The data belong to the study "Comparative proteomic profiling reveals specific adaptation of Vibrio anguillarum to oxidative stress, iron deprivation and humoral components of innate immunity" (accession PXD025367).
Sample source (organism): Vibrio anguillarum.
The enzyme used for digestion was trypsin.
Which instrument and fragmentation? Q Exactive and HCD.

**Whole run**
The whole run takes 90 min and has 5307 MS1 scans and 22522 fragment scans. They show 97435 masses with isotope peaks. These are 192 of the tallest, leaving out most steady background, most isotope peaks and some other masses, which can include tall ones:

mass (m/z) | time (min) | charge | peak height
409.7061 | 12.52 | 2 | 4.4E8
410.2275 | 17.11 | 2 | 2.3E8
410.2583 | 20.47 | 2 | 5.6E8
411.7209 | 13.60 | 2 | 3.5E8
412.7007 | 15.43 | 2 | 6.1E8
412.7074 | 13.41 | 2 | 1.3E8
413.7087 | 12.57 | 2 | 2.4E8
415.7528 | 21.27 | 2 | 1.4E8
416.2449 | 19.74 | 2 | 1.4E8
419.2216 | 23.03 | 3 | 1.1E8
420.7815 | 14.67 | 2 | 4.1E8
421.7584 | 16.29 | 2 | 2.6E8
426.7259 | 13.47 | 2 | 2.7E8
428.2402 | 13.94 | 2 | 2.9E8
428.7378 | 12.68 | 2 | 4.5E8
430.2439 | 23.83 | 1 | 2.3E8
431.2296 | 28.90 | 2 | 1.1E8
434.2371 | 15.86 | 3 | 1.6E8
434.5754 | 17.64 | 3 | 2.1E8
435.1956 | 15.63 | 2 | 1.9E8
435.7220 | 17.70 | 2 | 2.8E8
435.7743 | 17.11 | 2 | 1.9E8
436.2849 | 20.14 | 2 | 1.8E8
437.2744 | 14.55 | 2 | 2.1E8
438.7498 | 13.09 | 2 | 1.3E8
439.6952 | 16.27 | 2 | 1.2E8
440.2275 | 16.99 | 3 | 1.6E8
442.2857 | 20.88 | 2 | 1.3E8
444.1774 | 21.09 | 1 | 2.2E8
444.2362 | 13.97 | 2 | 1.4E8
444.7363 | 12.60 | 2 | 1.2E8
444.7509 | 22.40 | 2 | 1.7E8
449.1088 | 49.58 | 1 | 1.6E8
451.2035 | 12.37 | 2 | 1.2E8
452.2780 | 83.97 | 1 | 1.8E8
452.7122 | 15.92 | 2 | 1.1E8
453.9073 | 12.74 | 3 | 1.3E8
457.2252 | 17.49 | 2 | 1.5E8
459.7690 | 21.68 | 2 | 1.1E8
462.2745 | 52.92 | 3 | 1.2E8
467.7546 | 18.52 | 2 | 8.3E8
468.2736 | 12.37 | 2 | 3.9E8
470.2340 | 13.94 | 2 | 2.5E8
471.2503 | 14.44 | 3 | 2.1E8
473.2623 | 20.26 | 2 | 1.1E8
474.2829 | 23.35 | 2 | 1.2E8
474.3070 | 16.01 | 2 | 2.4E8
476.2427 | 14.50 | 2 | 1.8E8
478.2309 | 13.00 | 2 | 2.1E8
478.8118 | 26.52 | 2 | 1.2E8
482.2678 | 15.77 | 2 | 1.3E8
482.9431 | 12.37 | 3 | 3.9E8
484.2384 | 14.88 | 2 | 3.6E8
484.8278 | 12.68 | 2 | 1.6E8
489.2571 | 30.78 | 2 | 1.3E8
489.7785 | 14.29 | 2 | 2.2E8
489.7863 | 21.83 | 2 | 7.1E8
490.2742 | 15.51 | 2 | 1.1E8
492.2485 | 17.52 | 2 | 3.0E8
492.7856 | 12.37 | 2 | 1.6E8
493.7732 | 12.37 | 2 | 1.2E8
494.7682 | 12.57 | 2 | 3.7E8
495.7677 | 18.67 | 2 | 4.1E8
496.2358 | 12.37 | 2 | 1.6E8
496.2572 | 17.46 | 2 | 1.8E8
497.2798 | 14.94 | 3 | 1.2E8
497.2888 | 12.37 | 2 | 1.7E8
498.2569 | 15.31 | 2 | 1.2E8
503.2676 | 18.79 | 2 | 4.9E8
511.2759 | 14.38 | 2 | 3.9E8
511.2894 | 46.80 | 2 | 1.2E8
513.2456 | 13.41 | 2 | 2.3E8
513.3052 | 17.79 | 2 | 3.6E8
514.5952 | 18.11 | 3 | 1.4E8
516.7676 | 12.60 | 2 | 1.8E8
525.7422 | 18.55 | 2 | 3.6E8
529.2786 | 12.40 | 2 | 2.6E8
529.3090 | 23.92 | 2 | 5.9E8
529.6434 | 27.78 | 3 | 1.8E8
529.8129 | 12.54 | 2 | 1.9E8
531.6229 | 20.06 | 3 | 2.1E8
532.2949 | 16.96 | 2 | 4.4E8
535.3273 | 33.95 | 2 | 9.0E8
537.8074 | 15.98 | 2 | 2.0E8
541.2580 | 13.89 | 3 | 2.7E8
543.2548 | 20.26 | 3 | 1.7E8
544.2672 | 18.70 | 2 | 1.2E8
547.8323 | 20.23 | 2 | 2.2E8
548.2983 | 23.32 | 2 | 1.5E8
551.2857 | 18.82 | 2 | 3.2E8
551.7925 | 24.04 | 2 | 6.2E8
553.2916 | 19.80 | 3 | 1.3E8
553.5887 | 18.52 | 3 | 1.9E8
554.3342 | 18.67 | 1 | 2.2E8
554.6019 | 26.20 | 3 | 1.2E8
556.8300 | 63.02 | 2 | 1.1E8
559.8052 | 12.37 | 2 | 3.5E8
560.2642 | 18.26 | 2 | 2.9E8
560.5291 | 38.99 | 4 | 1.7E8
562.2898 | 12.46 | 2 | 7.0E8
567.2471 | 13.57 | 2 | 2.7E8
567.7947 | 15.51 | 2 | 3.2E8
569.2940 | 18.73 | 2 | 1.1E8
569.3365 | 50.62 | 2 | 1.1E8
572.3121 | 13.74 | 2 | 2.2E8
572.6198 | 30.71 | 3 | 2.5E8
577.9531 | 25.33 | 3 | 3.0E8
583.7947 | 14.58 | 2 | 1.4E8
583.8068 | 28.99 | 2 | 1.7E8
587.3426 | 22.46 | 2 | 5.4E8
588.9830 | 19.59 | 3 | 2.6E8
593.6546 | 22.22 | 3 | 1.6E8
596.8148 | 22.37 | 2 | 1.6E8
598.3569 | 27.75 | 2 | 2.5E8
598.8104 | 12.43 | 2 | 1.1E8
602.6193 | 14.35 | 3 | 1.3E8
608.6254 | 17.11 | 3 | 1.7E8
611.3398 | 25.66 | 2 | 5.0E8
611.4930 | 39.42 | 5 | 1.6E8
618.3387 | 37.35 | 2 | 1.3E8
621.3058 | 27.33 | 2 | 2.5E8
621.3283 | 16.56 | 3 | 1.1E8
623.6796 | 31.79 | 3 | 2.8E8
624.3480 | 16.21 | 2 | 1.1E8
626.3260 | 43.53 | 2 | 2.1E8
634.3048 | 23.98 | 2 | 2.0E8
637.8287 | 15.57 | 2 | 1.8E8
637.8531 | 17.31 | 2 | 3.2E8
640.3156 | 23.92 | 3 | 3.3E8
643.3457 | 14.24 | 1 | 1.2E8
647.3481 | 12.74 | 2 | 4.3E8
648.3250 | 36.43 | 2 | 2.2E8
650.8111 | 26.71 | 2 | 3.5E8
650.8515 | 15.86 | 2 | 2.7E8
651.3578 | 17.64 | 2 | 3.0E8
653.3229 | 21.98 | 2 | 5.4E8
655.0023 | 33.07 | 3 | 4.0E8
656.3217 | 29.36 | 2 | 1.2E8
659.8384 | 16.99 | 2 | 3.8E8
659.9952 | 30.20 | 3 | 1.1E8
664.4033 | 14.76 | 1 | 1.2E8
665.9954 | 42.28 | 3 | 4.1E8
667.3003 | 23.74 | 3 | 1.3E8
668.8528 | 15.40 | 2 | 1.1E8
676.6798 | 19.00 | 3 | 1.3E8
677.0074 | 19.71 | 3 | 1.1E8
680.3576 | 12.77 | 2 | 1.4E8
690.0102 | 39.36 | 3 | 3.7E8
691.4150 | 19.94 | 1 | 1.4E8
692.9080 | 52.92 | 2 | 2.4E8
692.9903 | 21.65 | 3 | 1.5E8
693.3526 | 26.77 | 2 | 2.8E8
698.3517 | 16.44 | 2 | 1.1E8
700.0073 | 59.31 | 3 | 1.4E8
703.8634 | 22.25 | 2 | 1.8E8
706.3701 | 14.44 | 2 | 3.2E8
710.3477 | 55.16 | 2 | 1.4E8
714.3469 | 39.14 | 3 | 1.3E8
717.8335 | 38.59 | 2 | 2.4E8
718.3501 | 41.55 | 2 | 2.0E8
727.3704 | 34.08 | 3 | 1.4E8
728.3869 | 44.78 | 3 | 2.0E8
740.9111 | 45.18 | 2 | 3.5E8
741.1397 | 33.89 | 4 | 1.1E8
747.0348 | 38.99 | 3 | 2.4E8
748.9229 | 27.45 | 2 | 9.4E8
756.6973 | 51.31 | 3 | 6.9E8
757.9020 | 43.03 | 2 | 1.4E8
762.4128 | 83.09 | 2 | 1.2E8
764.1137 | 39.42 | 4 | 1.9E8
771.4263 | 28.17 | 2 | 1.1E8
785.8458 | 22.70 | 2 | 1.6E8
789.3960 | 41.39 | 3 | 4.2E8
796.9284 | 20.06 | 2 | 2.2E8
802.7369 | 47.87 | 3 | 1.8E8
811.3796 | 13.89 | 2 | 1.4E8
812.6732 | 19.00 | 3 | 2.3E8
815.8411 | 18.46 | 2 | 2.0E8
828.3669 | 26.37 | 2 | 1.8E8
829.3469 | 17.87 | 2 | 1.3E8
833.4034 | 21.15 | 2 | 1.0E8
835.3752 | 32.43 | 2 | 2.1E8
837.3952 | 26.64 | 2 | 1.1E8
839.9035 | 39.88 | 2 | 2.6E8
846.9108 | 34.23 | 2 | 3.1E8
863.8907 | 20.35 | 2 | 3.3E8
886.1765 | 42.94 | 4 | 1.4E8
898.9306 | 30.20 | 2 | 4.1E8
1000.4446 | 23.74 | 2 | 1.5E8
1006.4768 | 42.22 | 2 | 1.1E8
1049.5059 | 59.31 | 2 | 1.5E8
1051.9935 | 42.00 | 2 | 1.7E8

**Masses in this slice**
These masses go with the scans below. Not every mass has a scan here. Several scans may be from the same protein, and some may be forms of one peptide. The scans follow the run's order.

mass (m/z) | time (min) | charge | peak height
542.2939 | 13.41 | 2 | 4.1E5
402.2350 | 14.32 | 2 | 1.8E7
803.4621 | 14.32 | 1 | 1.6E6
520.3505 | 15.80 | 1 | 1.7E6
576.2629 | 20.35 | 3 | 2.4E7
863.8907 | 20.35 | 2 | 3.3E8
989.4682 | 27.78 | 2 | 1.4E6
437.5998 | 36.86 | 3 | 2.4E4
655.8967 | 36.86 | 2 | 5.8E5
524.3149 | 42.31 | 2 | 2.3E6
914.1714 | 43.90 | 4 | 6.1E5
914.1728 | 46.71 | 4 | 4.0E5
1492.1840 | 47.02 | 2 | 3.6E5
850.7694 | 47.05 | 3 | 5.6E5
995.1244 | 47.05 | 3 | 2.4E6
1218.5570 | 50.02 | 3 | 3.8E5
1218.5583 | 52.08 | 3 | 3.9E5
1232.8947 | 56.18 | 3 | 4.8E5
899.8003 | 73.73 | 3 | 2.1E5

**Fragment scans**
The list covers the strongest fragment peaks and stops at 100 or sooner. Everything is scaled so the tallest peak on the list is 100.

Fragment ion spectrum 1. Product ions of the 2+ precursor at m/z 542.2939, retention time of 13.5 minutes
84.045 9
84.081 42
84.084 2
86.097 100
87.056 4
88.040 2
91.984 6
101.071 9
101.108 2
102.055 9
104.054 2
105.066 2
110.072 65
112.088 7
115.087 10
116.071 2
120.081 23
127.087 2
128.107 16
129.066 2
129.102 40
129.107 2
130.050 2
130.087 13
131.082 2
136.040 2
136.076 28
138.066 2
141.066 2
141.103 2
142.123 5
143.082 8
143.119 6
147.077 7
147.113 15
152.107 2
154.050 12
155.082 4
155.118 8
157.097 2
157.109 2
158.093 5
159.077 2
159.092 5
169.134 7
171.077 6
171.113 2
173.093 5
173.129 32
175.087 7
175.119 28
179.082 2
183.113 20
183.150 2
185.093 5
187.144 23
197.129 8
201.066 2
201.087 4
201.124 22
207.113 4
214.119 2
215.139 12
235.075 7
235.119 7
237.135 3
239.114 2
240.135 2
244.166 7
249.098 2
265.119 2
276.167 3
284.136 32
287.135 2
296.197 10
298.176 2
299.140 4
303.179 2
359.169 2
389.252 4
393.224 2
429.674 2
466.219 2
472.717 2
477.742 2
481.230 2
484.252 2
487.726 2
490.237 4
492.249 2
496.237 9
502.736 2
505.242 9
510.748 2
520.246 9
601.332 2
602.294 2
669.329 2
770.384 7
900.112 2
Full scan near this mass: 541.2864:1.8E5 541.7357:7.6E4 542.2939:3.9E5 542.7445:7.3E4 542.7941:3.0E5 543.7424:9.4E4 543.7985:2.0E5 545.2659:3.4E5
Possible peptides:
#1 VTLTGQTVHQ 0.80
From: Peptide synthetase (JM18, Q83XI8), if the peptide is right
Annotation: {"147.077": "y1", "284.136": "y2", "484.252": "y4", "669.329": "y6", "770.384": "y7", "201.124": "b2", "129.066": "y1-H2O", "130.050": "y1-NH3", "183.113": "b2-H2O", "296.197": "b3-H2O", "173.129": "a2", "287.135": "int TGQ", "84.045": "immonium Q-NH3", "86.097": "immonium L/I", "101.071": "immonium Q", "110.072": "immonium H"}

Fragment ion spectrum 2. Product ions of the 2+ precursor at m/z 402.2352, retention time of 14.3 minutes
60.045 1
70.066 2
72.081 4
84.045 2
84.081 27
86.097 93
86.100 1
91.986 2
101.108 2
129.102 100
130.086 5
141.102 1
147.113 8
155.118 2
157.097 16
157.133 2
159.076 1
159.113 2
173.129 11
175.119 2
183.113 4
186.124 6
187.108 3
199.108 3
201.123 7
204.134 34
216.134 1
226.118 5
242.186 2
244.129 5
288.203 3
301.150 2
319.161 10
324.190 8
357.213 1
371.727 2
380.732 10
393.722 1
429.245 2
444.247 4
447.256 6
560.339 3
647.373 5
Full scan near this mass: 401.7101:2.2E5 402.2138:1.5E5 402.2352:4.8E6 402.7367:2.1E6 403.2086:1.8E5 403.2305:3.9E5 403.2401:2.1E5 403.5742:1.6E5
Possible peptides:
#1 (+43.01)-LSLKDGK 0.90
From: Major outer membrane protein OmpU (ompU, Q8GD13)
Annotation: {"147.113": "y1", "204.134": "y2", "319.161": "y3", "447.256": "y4", "560.339": "y5", "647.373": "y6", "324.190": "y6 2+", "157.097": "b1", "244.129": "b2", "357.213": "b3", "130.086": "y1-NH3", "186.124": "y2-H2O", "187.108": "y2-NH3", "301.150": "y3-H2O", "429.245": "y4-H2O", "226.118": "b2-H2O", "129.102": "a1", "216.134": "a2", "393.722": "precursor-NH3 2+", "173.129": "int SL-CO", "183.113": "int SL-H2O", "201.123": "int SL", "242.186": "int LK", "444.247": "int SLKD", "60.045": "immonium S", "84.081": "immonium K-NH3", "86.097": "immonium L/I", "101.108": "immonium K"}

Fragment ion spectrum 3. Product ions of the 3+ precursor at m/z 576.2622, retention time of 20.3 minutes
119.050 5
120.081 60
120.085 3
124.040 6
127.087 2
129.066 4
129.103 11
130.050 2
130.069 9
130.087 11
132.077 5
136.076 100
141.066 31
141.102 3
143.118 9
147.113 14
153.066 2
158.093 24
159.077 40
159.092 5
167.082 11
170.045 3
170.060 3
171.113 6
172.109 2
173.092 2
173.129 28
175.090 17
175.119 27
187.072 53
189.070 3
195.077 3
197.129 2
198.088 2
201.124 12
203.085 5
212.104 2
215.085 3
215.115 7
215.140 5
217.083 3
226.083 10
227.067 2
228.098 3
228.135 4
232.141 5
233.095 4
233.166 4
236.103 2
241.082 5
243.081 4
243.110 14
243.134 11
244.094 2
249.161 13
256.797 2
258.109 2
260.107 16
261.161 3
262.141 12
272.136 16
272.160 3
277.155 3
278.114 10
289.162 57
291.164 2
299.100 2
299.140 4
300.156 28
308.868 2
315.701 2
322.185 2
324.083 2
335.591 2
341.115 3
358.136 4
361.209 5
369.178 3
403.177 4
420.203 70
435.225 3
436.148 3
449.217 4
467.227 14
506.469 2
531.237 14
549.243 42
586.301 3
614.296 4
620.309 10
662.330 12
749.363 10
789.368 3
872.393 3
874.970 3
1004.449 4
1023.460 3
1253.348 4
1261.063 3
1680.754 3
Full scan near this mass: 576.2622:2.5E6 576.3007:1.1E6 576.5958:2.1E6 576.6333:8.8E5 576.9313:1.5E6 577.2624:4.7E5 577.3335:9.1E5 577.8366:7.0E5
Possible peptides:
#1 GELYNQDGTSLEMGGR 0.99
From: Major outer membrane protein OmpU (ompU, Q8GD13)
Annotation: {"175.119": "y1", "232.141": "y2", "289.162": "y3", "420.203": "y4", "549.243": "y5", "662.330": "y6", "749.363": "y7", "187.072": "b2", "300.156": "b3", "158.093": "y1-NH3", "215.115": "y2-NH3", "272.136": "y3-NH3", "403.177": "y4-NH3", "531.237": "y5-H2O", "1004.449": "y10-H2O", "159.077": "a2", "272.160": "a3", "173.129": "int SL-CO", "189.070": "int MG", "201.124": "int SL", "215.140": "int EL-CO", "243.110": "int NQ", "243.134": "int EL", "244.094": "int QD", "249.161": "int LY-CO", "277.155": "int LY", "278.114": "int YN", "358.136": "int NQD", "136.076": "immonium Y"}

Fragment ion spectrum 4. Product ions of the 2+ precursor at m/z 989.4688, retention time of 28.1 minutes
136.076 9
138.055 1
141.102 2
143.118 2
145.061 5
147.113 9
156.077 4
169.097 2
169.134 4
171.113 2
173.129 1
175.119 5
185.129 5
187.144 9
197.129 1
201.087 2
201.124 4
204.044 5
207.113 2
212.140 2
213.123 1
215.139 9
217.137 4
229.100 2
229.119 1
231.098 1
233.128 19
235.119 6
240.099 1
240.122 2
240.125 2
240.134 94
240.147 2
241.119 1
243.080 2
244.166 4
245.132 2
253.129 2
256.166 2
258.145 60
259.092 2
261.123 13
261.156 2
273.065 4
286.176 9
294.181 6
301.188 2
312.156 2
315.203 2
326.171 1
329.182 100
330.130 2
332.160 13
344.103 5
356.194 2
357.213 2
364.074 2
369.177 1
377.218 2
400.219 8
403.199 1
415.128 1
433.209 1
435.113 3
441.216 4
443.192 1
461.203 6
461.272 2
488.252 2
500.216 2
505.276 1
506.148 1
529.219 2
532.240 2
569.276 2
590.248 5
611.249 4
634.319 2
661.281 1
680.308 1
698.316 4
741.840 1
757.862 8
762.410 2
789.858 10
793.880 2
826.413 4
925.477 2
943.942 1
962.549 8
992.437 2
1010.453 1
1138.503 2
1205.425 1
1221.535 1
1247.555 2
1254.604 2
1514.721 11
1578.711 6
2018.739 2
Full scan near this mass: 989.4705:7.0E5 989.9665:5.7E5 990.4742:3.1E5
Possible peptides: none found

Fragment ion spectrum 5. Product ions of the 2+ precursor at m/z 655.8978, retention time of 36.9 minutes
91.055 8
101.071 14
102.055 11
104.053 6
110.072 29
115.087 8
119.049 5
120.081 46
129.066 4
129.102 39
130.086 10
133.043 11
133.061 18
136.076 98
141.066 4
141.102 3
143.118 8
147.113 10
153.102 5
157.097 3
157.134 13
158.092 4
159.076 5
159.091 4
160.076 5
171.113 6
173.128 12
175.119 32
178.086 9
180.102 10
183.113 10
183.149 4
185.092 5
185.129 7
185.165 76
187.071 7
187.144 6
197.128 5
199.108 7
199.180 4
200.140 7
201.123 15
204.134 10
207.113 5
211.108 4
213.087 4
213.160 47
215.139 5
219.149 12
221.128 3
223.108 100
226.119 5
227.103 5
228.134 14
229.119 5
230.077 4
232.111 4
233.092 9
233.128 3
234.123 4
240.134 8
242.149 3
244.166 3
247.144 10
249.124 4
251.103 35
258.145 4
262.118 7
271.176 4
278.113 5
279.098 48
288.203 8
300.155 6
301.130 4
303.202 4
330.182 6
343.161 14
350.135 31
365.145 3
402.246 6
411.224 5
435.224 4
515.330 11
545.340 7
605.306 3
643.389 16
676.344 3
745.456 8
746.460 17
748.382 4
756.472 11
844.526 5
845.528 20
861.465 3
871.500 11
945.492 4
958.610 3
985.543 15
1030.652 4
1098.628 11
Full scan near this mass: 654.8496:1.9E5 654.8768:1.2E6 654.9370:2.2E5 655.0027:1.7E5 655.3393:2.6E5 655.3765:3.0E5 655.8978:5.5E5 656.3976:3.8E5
Possible peptides:
#1 LVLNDIQLNLR 0.99
From: Peptide synthetase (JM18, Q83XI8)
Annotation: {"175.119": "y1", "288.203": "y2", "402.246": "y3", "515.330": "y4", "643.389": "y5", "756.472": "y6", "871.500": "y7", "985.543": "y8", "1098.628": "y9", "213.160": "b2", "158.092": "y1-NH3", "271.176": "y2-NH3", "185.165": "a2", "343.161": "int LND", "101.071": "immonium Q"}

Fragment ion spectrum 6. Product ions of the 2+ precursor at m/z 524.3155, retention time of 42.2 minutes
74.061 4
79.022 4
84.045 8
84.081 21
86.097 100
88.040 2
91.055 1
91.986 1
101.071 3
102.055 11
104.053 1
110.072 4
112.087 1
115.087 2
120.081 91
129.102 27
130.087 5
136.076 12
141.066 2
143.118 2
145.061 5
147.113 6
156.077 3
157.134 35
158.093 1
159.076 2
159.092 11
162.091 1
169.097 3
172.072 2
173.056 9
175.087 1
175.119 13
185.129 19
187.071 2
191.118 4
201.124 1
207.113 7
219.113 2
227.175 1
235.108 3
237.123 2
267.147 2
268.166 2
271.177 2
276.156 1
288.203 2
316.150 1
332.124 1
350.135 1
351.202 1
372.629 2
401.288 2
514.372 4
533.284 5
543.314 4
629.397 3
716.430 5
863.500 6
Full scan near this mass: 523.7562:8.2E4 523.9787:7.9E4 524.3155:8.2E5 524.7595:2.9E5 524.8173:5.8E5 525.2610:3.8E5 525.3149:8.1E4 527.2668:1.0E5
Possible peptides:
#1 LAFSDLLIR 0.99
From: Peptide synthetase (JM18, Q83XI8)
Annotation: {"175.119": "y1", "288.203": "y2", "401.288": "y3", "514.372": "y4", "629.397": "y5", "716.430": "y6", "863.500": "y7", "185.129": "b2", "158.093": "y1-NH3", "271.177": "y2-NH3", "157.134": "a2", "191.118": "int AF-CO", "207.113": "int FS-CO", "219.113": "int AF", "227.175": "int LL", "235.108": "int FS", "316.150": "int SDL", "332.124": "int FSD-H2O", "350.135": "int FSD", "86.097": "immonium L/I", "88.040": "immonium D", "112.087": "immonium R-NH3", "120.081": "immonium F"}

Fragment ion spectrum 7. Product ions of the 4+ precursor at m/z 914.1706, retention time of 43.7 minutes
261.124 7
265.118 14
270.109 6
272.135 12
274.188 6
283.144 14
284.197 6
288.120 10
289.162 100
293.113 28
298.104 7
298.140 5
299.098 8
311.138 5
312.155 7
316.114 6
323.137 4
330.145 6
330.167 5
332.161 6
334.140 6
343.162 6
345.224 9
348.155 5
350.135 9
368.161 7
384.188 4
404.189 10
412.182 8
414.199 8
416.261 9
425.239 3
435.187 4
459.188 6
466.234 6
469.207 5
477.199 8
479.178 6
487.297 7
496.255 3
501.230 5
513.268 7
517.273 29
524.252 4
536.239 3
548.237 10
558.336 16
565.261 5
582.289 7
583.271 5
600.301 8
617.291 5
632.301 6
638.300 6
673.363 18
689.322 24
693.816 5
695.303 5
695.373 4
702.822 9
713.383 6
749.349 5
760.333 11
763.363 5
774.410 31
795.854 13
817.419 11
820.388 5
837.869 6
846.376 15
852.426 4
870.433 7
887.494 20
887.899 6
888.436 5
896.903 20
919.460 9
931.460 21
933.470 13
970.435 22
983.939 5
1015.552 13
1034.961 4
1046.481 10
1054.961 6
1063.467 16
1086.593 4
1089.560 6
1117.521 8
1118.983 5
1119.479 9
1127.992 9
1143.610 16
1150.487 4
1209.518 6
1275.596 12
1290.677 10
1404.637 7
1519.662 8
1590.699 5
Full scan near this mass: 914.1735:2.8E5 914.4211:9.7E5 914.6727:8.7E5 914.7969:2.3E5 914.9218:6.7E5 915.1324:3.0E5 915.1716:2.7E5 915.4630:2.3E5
Possible peptides:
#1 VAINDSLYGVGFYEGEFTTADEGTADNKGDLDNR 0.99
From: Major outer membrane protein OmpU (ompU, Q8GD13)
Annotation: {"289.162": "y2", "404.189": "y3", "517.273": "y4", "632.301": "y5", "689.322": "y6", "817.419": "y7", "931.460": "y8", "466.234": "y8 2+", "1046.481": "y9", "1117.521": "y10", "1275.596": "y12", "638.300": "y12 2+", "1404.637": "y13", "702.822": "y13 2+", "1519.662": "y14", "760.333": "y14 2+", "1590.699": "y15", "795.854": "y15 2+", "846.376": "y16 2+", "896.903": "y17 2+", "970.435": "y18 2+", "1034.961": "y19 2+", "1063.467": "y20 2+", "1127.992": "y21 2+", "1209.518": "y22 2+", "284.197": "b3", "513.268": "b5", "600.301": "b6", "713.383": "b7", "933.470": "b9", "1089.560": "b11", "272.135": "y2-NH3", "693.816": "y13-H2O 2+", "837.869": "y16-NH3 2+", "887.899": "y17-H2O 2+", "1054.961": "y20-NH3 2+", "1118.983": "y21-H2O 2+", "1119.479": "y21-NH3 2+", "582.289": "b6-H2O", "583.271": "b6-NH3", "695.373": "b7-H2O", "265.118": "int YE-CO", "270.109": "int TAD-H2O", "283.144": "int FY-CO", "288.120": "int TAD", "293.113": "int YE", "298.104": "int EGE-H2O", "311.138": "int FY", "316.114": "int EGE", "334.140": "int GEF", "343.162": "int IND", "350.135": "int YEG", "368.161": "int GFY", "414.199": "int AIND", "435.187": "int GEFT", "479.178": "int YEGE"}

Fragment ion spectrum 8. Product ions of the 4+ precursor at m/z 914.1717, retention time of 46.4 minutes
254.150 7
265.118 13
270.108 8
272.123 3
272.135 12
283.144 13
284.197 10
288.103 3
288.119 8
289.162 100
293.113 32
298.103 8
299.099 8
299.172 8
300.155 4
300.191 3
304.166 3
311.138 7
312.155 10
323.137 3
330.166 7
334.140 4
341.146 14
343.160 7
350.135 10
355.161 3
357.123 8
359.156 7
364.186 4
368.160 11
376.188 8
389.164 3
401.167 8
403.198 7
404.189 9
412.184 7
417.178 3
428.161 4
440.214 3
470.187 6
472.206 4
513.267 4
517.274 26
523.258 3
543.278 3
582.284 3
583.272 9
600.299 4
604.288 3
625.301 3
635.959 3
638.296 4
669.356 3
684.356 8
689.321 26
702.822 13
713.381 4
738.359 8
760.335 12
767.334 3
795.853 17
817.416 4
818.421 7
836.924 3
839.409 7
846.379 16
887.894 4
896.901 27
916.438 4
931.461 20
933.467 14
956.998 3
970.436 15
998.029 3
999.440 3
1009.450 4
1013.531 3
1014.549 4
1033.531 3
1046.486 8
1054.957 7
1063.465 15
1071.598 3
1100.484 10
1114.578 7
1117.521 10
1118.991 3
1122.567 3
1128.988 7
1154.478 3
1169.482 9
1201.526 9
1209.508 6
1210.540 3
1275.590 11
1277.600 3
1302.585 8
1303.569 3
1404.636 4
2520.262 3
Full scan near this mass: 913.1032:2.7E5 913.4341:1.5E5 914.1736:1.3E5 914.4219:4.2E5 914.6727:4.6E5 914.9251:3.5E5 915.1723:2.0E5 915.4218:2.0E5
The same precursor as scan 7, but 3 min later. Shared peaks include that scan's y13, y13 2+, y14 2+, y15 2+, y16 2+, y17 2+, y18 2+ and y20 2+.
Possible peptides:
#1 VAINDSLYGVGFYEGEFTTADEGTADNKGDLDNR 0.99
From: Major outer membrane protein OmpU (ompU, Q8GD13)
Annotation: {"289.162": "y2", "404.189": "y3", "517.274": "y4", "689.321": "y6", "817.416": "y7", "931.461": "y8", "1046.486": "y9", "1117.521": "y10", "1275.590": "y12", "638.296": "y12 2+", "1404.636": "y13", "702.822": "y13 2+", "760.335": "y14 2+", "795.853": "y15 2+", "846.379": "y16 2+", "896.901": "y17 2+", "970.436": "y18 2+", "1063.465": "y20 2+", "284.197": "b3", "513.267": "b5", "600.299": "b6", "713.381": "b7", "933.467": "b9", "272.135": "y2-NH3", "887.894": "y17-H2O 2+", "1054.957": "y20-NH3 2+", "1118.991": "y21-H2O 2+", "582.284": "b6-H2O", "583.272": "b6-NH3", "916.438": "b9-NH3", "265.118": "int YE-CO", "270.108": "int TAD-H2O", "283.144": "int FY-CO", "288.119": "int TAD", "293.113": "int YE", "299.172": "int AIN", "304.166": "int VGF", "311.138": "int FY", "334.140": "int GEF", "343.160": "int IND", "350.135": "int YEG", "359.156": "int EGTA", "364.186": "int SLY", "368.160": "int GFY", "389.164": "int TTAD", "401.167": "int GDLD"}

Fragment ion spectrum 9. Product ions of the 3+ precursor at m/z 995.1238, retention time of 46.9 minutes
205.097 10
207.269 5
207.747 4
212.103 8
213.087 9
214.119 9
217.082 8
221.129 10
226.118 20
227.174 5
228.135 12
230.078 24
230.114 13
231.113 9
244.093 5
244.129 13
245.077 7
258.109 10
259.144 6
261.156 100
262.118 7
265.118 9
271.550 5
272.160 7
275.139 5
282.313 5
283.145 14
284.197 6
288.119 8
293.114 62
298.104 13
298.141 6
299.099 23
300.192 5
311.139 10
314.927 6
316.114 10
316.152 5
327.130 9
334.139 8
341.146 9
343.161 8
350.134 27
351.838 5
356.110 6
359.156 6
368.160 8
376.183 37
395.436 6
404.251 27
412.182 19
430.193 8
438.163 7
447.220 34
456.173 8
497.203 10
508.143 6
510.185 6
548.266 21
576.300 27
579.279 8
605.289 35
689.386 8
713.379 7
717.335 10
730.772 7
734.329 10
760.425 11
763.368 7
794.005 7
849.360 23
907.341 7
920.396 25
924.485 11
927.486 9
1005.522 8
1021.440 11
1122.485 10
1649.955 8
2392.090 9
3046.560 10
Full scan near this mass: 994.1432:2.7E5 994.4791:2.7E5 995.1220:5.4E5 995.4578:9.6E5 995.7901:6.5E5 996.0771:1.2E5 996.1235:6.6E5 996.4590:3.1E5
Compared with scan 7, the neutral mass is about 670.30 Da lighter. Recurring here: scan 7's b3 and b7. Shifted by that mass: that scan's y8 to 261.156 (y2 here), y9 to 376.183 (y3 here), y10 to 447.220 (y4 here), y12 to 605.289 (y6 here), y13 to 734.329 (y7 here).
Possible peptides:
#1 VAINDSLYGVGFYEGEFTTADEGTADNK 0.90
From: Major outer membrane protein OmpU (ompU, Q8GD13)
Annotation: {"261.156": "y2", "376.183": "y3", "447.220": "y4", "548.266": "y5", "605.289": "y6", "734.329": "y7", "849.360": "y8", "920.396": "y9", "1021.440": "y10", "1122.485": "y11", "284.197": "b3", "713.379": "b7", "244.129": "y2-NH3", "359.156": "y3-NH3", "430.193": "y4-NH3", "212.103": "int GTA-H2O", "214.119": "int GVG", "230.114": "int GTA", "288.119": "int TAD", "298.104": "int EGE-H2O", "298.141": "int DSL-H2O", "316.114": "int EGE", "316.152": "int DSL", "334.139": "int GEF", "343.161": "int IND", "350.134": "int YEG", "368.160": "int GFY", "497.203": "int GFYE"}

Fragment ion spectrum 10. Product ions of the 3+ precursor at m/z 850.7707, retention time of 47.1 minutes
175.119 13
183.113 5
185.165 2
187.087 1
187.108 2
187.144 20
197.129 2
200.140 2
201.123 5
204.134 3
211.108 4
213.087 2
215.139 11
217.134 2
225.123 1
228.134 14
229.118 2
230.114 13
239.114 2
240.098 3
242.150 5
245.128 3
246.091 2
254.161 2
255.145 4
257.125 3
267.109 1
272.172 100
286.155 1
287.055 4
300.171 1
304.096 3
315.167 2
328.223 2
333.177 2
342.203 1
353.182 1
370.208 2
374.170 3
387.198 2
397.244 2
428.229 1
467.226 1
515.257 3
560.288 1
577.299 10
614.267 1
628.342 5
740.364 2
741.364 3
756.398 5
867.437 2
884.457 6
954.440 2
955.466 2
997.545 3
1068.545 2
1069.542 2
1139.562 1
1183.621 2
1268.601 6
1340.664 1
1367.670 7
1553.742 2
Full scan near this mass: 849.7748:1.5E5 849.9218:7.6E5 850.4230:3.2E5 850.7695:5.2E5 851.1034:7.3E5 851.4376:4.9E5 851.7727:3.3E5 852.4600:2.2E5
Possible peptides:
#1 TLLSISEHEEEVWIQQLQDPR 0.99
From: Peptide synthetase (JM18, Q83XI8)
Annotation: {"175.119": "y1", "272.172": "y2", "387.198": "y3", "515.257": "y4", "628.342": "y5", "756.398": "y6", "884.457": "y7", "997.545": "y8", "1183.621": "y9", "215.139": "b2", "328.223": "b3", "1139.562": "b10", "1268.601": "b11", "1367.670": "b12", "1553.742": "b13", "254.161": "y2-H2O", "255.145": "y2-NH3", "867.437": "y7-NH3", "197.129": "b2-H2O", "397.244": "b4-H2O", "187.144": "a2", "183.113": "int LS-H2O", "201.123": "int LS", "211.108": "int EV-H2O", "213.087": "int DP", "229.118": "int EV", "239.114": "int EH-CO", "242.150": "int IQ", "257.125": "int QQ", "267.109": "int EH", "286.155": "int VW", "300.171": "int WI", "370.208": "int IQQ", "428.229": "int WIQ", "467.226": "int ISEH"}

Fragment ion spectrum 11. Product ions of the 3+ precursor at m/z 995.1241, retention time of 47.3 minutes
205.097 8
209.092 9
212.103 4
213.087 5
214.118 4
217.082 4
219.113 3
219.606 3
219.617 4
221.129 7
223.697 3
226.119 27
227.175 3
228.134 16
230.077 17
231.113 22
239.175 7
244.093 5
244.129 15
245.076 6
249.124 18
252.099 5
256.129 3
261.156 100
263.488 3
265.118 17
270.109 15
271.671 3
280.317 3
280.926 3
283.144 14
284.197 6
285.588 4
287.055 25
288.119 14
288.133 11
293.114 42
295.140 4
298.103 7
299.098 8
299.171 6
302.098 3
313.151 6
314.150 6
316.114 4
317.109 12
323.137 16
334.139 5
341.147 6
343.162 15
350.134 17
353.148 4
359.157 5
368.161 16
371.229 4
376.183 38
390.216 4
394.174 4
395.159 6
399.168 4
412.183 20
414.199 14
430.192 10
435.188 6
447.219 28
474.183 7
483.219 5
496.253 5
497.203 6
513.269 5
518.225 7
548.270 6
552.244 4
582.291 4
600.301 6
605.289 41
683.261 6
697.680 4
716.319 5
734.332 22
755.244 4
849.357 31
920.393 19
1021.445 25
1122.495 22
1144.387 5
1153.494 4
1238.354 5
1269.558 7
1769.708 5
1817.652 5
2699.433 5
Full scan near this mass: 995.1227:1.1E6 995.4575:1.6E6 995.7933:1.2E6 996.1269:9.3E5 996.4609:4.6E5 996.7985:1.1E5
Same precursor as scan 9 and at about the same time. Shared peaks include scan 9's y4, y5, y6, y7, y8, y9, y10 and y11.
Possible peptides:
#1 VAINDSLYGVGFYEGEFTTADEGTADNK 0.99
From: Major outer membrane protein OmpU (ompU, Q8GD13)
Annotation: {"261.156": "y2", "376.183": "y3", "447.219": "y4", "548.270": "y5", "605.289": "y6", "734.332": "y7", "849.357": "y8", "920.393": "y9", "1021.445": "y10", "1122.495": "y11", "1269.558": "y12", "284.197": "b3", "513.269": "b5", "600.301": "b6", "244.129": "y2-NH3", "359.157": "y3-NH3", "430.192": "y4-NH3", "716.319": "y7-H2O", "582.291": "b6-H2O", "214.118": "int GVG", "270.109": "int TAD-H2O", "288.119": "int TAD", "298.103": "int EGE-H2O", "299.098": "int NDS-H2O", "299.171": "int AIN", "302.098": "int DEG", "316.114": "int EGE", "317.109": "int NDS", "334.139": "int GEF", "343.162": "int IND", "350.134": "int YEG", "368.161": "int GFY", "414.199": "int AIND", "435.188": "int GEFT", "497.203": "int GFYE"}

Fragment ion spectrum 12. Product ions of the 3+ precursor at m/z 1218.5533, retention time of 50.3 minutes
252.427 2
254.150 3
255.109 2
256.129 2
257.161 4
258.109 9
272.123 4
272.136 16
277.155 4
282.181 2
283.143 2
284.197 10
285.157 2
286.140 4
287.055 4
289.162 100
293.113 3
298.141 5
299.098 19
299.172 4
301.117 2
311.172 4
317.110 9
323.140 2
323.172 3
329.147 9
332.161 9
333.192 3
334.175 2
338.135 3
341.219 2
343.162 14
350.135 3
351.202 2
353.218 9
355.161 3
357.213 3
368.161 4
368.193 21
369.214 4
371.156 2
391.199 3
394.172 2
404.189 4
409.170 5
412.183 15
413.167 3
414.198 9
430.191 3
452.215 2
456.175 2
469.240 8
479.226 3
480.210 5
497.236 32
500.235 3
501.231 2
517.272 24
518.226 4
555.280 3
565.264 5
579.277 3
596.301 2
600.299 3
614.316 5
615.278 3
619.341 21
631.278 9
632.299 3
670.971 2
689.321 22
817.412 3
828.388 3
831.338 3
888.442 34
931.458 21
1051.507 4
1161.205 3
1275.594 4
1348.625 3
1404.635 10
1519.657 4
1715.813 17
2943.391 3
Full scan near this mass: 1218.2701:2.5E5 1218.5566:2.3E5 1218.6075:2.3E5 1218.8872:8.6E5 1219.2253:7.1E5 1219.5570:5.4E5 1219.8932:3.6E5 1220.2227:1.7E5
The same neutral mass as scan 7, in a different charge state, but 7 min later. Shared peaks include that scan's y4, y5, y6, y7, y8, y12, y13 and y14.
Possible peptides:
#1 VAINDSLYGVGFYEGEFTTADEGTADNKGDLDNR 0.90
From: Major outer membrane protein OmpU (ompU, Q8GD13)
Annotation: {"289.162": "y2", "404.189": "y3", "517.272": "y4", "632.299": "y5", "689.321": "y6", "817.412": "y7", "931.458": "y8", "1275.594": "y12", "1404.635": "y13", "1519.657": "y14", "284.197": "b3", "600.299": "b6", "272.136": "y2-NH3", "615.278": "y5-NH3", "286.140": "int GDL", "299.098": "int NDS-H2O", "299.172": "int AIN", "301.117": "int ADN", "317.110": "int NDS", "334.175": "int LYG", "343.162": "int IND", "350.135": "int YEG", "368.161": "int GFY", "414.198": "int AIND", "430.191": "int INDS"}

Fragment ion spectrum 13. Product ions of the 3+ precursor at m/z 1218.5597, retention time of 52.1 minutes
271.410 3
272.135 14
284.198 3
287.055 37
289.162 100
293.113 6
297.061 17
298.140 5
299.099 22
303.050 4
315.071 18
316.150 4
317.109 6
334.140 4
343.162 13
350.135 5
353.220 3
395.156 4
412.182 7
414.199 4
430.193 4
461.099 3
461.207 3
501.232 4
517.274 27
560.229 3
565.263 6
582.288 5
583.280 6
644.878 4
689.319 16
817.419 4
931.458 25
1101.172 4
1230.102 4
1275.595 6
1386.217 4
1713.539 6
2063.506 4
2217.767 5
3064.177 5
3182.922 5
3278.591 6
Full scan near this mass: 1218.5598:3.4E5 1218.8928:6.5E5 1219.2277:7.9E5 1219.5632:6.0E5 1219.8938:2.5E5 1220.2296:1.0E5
The same neutral mass as scan 8, at another charge, but 6 min later. Recurring here: that scan's b3, y2, y4, y6, y7, y8 and y12.
Possible peptides:
#1 VAINDSLYGVGFYEGEFTTADEGTADNKGDLDNR 0.60
From: Major outer membrane protein OmpU (ompU, Q8GD13), if the peptide is right
Annotation: {"289.162": "y2", "517.274": "y4", "689.319": "y6", "817.419": "y7", "931.458": "y8", "1275.595": "y12", "284.198": "b3", "272.135": "y2-NH3", "582.288": "b6-H2O", "293.113": "int YE", "298.140": "int DSL-H2O", "299.099": "int NDS-H2O", "316.150": "int DSL", "317.109": "int NDS", "334.140": "int GEF", "343.162": "int IND", "350.135": "int YEG", "414.199": "int AIND", "430.193": "int INDS"}

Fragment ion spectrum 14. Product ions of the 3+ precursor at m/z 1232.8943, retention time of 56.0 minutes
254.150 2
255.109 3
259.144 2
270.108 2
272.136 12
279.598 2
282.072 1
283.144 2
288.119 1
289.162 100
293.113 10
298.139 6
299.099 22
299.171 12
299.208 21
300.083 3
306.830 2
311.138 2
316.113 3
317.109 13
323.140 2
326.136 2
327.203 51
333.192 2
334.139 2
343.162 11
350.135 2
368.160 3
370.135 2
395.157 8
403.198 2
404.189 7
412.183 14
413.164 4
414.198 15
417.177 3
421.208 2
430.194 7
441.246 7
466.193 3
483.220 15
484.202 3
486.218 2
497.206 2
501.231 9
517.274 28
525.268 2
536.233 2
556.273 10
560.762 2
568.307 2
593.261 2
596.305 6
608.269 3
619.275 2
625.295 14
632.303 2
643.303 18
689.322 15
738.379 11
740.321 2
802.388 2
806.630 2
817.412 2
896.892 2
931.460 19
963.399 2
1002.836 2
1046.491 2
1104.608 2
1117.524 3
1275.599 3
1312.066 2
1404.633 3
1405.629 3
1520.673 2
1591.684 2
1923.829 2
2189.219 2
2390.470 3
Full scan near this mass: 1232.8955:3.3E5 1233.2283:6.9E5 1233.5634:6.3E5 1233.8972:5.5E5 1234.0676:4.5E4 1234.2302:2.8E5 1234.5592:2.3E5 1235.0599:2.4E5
Possible peptides:
#1 (+43.01)-VAINDSLYGVGFYEGEFTTADEGTADNKGDLDNR 0.40
From: Major outer membrane protein OmpU (ompU, Q8GD13), if the peptide is right
Annotation: {"289.162": "y2", "404.189": "y3", "517.274": "y4", "632.303": "y5", "689.322": "y6", "817.412": "y7", "931.460": "y8", "1046.491": "y9", "1117.524": "y10", "1275.599": "y12", "1404.633": "y13", "327.203": "b3", "441.246": "b4", "556.273": "b5", "643.303": "b6", "272.136": "y2-NH3", "625.295": "b6-H2O", "738.379": "b7-H2O", "299.208": "a3", "270.108": "int TAD-H2O", "283.144": "int FY-CO", "288.119": "int TAD", "293.113": "int YE", "299.099": "int NDS-H2O", "299.171": "int AIN", "311.138": "int FY", "316.113": "int EGE", "317.109": "int NDS", "334.139": "int GEF", "343.162": "int IND", "350.135": "int YEG", "368.160": "int GFY", "414.198": "int AIND", "421.208": "int SLYG", "430.194": "int INDS", "497.206": "int GFYE", "1405.629": "y13 13C"}

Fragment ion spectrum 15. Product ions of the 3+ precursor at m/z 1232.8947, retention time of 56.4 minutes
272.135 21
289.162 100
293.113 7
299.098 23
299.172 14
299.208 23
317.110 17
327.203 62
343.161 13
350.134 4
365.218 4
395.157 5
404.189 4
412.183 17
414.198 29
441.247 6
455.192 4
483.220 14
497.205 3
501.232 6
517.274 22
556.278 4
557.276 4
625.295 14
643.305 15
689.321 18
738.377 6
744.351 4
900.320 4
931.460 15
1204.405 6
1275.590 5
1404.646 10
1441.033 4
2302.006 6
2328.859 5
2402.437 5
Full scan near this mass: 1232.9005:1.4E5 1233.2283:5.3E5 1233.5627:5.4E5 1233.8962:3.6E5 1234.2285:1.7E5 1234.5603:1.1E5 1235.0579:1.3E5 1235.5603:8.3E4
Possible peptides:
#1 (+43.01)-VAINDSLYGVGFYEGEFTTADEGTADNKGDLDNR 0.40
From: Major outer membrane protein OmpU (ompU, Q8GD13), if the peptide is right
Annotation: {"289.162": "y2", "404.189": "y3", "517.274": "y4", "689.321": "y6", "931.460": "y8", "1275.590": "y12", "1404.646": "y13", "327.203": "b3", "441.247": "b4", "556.278": "b5", "643.305": "b6", "272.135": "y2-NH3", "625.295": "b6-H2O", "738.377": "b7-H2O", "299.208": "a3", "293.113": "int YE", "299.098": "int NDS-H2O", "299.172": "int AIN", "317.110": "int NDS", "343.161": "int IND", "350.134": "int YEG", "414.198": "int AIND", "497.205": "int GFYE"}

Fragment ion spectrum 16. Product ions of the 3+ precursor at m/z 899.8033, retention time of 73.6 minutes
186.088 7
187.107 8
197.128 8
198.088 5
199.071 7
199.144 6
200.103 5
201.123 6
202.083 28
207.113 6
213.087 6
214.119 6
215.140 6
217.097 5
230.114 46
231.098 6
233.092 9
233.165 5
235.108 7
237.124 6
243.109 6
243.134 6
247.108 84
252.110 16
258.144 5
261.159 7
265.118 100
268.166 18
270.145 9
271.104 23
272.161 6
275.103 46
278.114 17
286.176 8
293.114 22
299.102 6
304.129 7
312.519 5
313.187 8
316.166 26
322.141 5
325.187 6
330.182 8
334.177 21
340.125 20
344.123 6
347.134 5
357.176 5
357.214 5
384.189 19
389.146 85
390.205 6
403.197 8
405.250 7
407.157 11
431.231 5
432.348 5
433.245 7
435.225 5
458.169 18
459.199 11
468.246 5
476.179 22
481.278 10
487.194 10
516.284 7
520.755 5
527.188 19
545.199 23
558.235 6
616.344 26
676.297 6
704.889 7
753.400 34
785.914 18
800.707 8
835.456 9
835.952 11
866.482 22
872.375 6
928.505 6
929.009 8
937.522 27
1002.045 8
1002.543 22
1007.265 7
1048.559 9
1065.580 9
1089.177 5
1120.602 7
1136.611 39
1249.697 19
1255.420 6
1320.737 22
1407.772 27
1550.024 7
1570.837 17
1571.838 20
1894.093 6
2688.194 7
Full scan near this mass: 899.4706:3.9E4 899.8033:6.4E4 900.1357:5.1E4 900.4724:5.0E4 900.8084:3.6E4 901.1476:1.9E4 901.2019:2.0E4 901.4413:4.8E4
Possible peptides:
#1 EYNSSIFSVVYSAIAQALHNAGNLK with an M+1 precursor 0.90
From: Peptide synthetase (JM18, Q83XI8)
Annotation: {"616.344": "y6", "753.400": "y7", "866.482": "y8", "937.522": "y9", "1065.580": "y10", "1136.611": "y11", "1249.697": "y12", "1320.737": "y13", "1407.772": "y14", "1570.837": "y15", "785.914": "y15 2+", "835.456": "y16 2+", "928.505": "y18 2+", "1002.045": "y19 2+", "293.114": "b2", "407.157": "b3", "357.214": "y3-NH3", "1048.559": "y10-NH3", "275.103": "b2-H2O", "389.146": "b3-H2O", "476.179": "b4-H2O", "676.297": "b6-H2O", "265.118": "a2", "186.088": "int NA", "187.107": "int SV", "199.144": "int VV", "200.103": "int AQ", "201.123": "int SI", "202.083": "int NS", "207.113": "int FS-CO", "217.097": "int FS-H2O", "233.165": "int IF-CO", "235.108": "int FS", "243.109": "int NAG", "252.110": "int HN", "261.159": "int IF", "268.166": "int SVV-H2O", "272.161": "int SAI", "278.114": "int YN", "286.176": "int SVV", "304.129": "int YSA-H2O", "313.187": "int IAQ", "316.166": "int FSV-H2O", "322.141": "int YSA", "334.177": "int FSV", "433.245": "int FSVV", "435.225": "int SSIF", "835.952": "y16 2+ 13C", "929.009": "y18 2+ 13C", "1002.543": "y19 2+ 13C", "1571.838": "y15 13C"}

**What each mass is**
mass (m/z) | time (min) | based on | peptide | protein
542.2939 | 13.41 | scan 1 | VTLTGQTVHQ (uncertain) | JM18, if the peptide is right
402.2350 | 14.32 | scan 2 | (+43.01)-LSLKDGK | ompU
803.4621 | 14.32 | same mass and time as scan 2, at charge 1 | (+43.01)-LSLKDGK | ompU
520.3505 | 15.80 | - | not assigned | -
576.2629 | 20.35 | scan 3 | GELYNQDGTSLEMGGR | ompU
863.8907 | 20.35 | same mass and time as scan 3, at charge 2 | GELYNQDGTSLEMGGR | ompU
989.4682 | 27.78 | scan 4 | not assigned | -
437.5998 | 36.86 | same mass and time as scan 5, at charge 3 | LVLNDIQLNLR | JM18
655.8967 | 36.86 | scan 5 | LVLNDIQLNLR | JM18
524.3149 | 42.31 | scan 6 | LAFSDLLIR | JM18
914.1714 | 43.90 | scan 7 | VAINDSLYGVGFYEGEFTTADEGTADNKGDLDNR | ompU
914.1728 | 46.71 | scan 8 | VAINDSLYGVGFYEGEFTTADEGTADNKGDLDNR | ompU
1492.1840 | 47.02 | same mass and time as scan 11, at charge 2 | VAINDSLYGVGFYEGEFTTADEGTADNK | ompU
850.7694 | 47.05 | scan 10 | TLLSISEHEEEVWIQQLQDPR | JM18
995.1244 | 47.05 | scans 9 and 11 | VAINDSLYGVGFYEGEFTTADEGTADNK | ompU
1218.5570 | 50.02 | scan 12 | VAINDSLYGVGFYEGEFTTADEGTADNKGDLDNR | ompU
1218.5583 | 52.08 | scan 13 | VAINDSLYGVGFYEGEFTTADEGTADNKGDLDNR (uncertain) | ompU, if the peptide is right
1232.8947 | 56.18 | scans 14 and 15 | (+43.01)-VAINDSLYGVGFYEGEFTTADEGTADNKGDLDNR (only a guess) | ompU, if the peptide is right
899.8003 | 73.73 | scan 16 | EYNSSIFSVVYSAIAQALHNAGNLK with an M+1 precursor | JM18

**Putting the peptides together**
- Scans 2, 3, 7, 8, 9, 11 and 12: 4 peptides of Major outer membrane protein OmpU (ompU, Q8GD13). These scans cover residues 22-37, 42-48 and 63-96 of its 330 residues. Scans 13, 14 and 15 may belong here too.
- Scans 5, 6, 10 and 16: 4 peptides of Peptide synthetase (JM18, Q83XI8). These scans cover residues 10-30, 57-67, 319-327 and 514-538 of its 705 residues. Scan 1 may belong here too.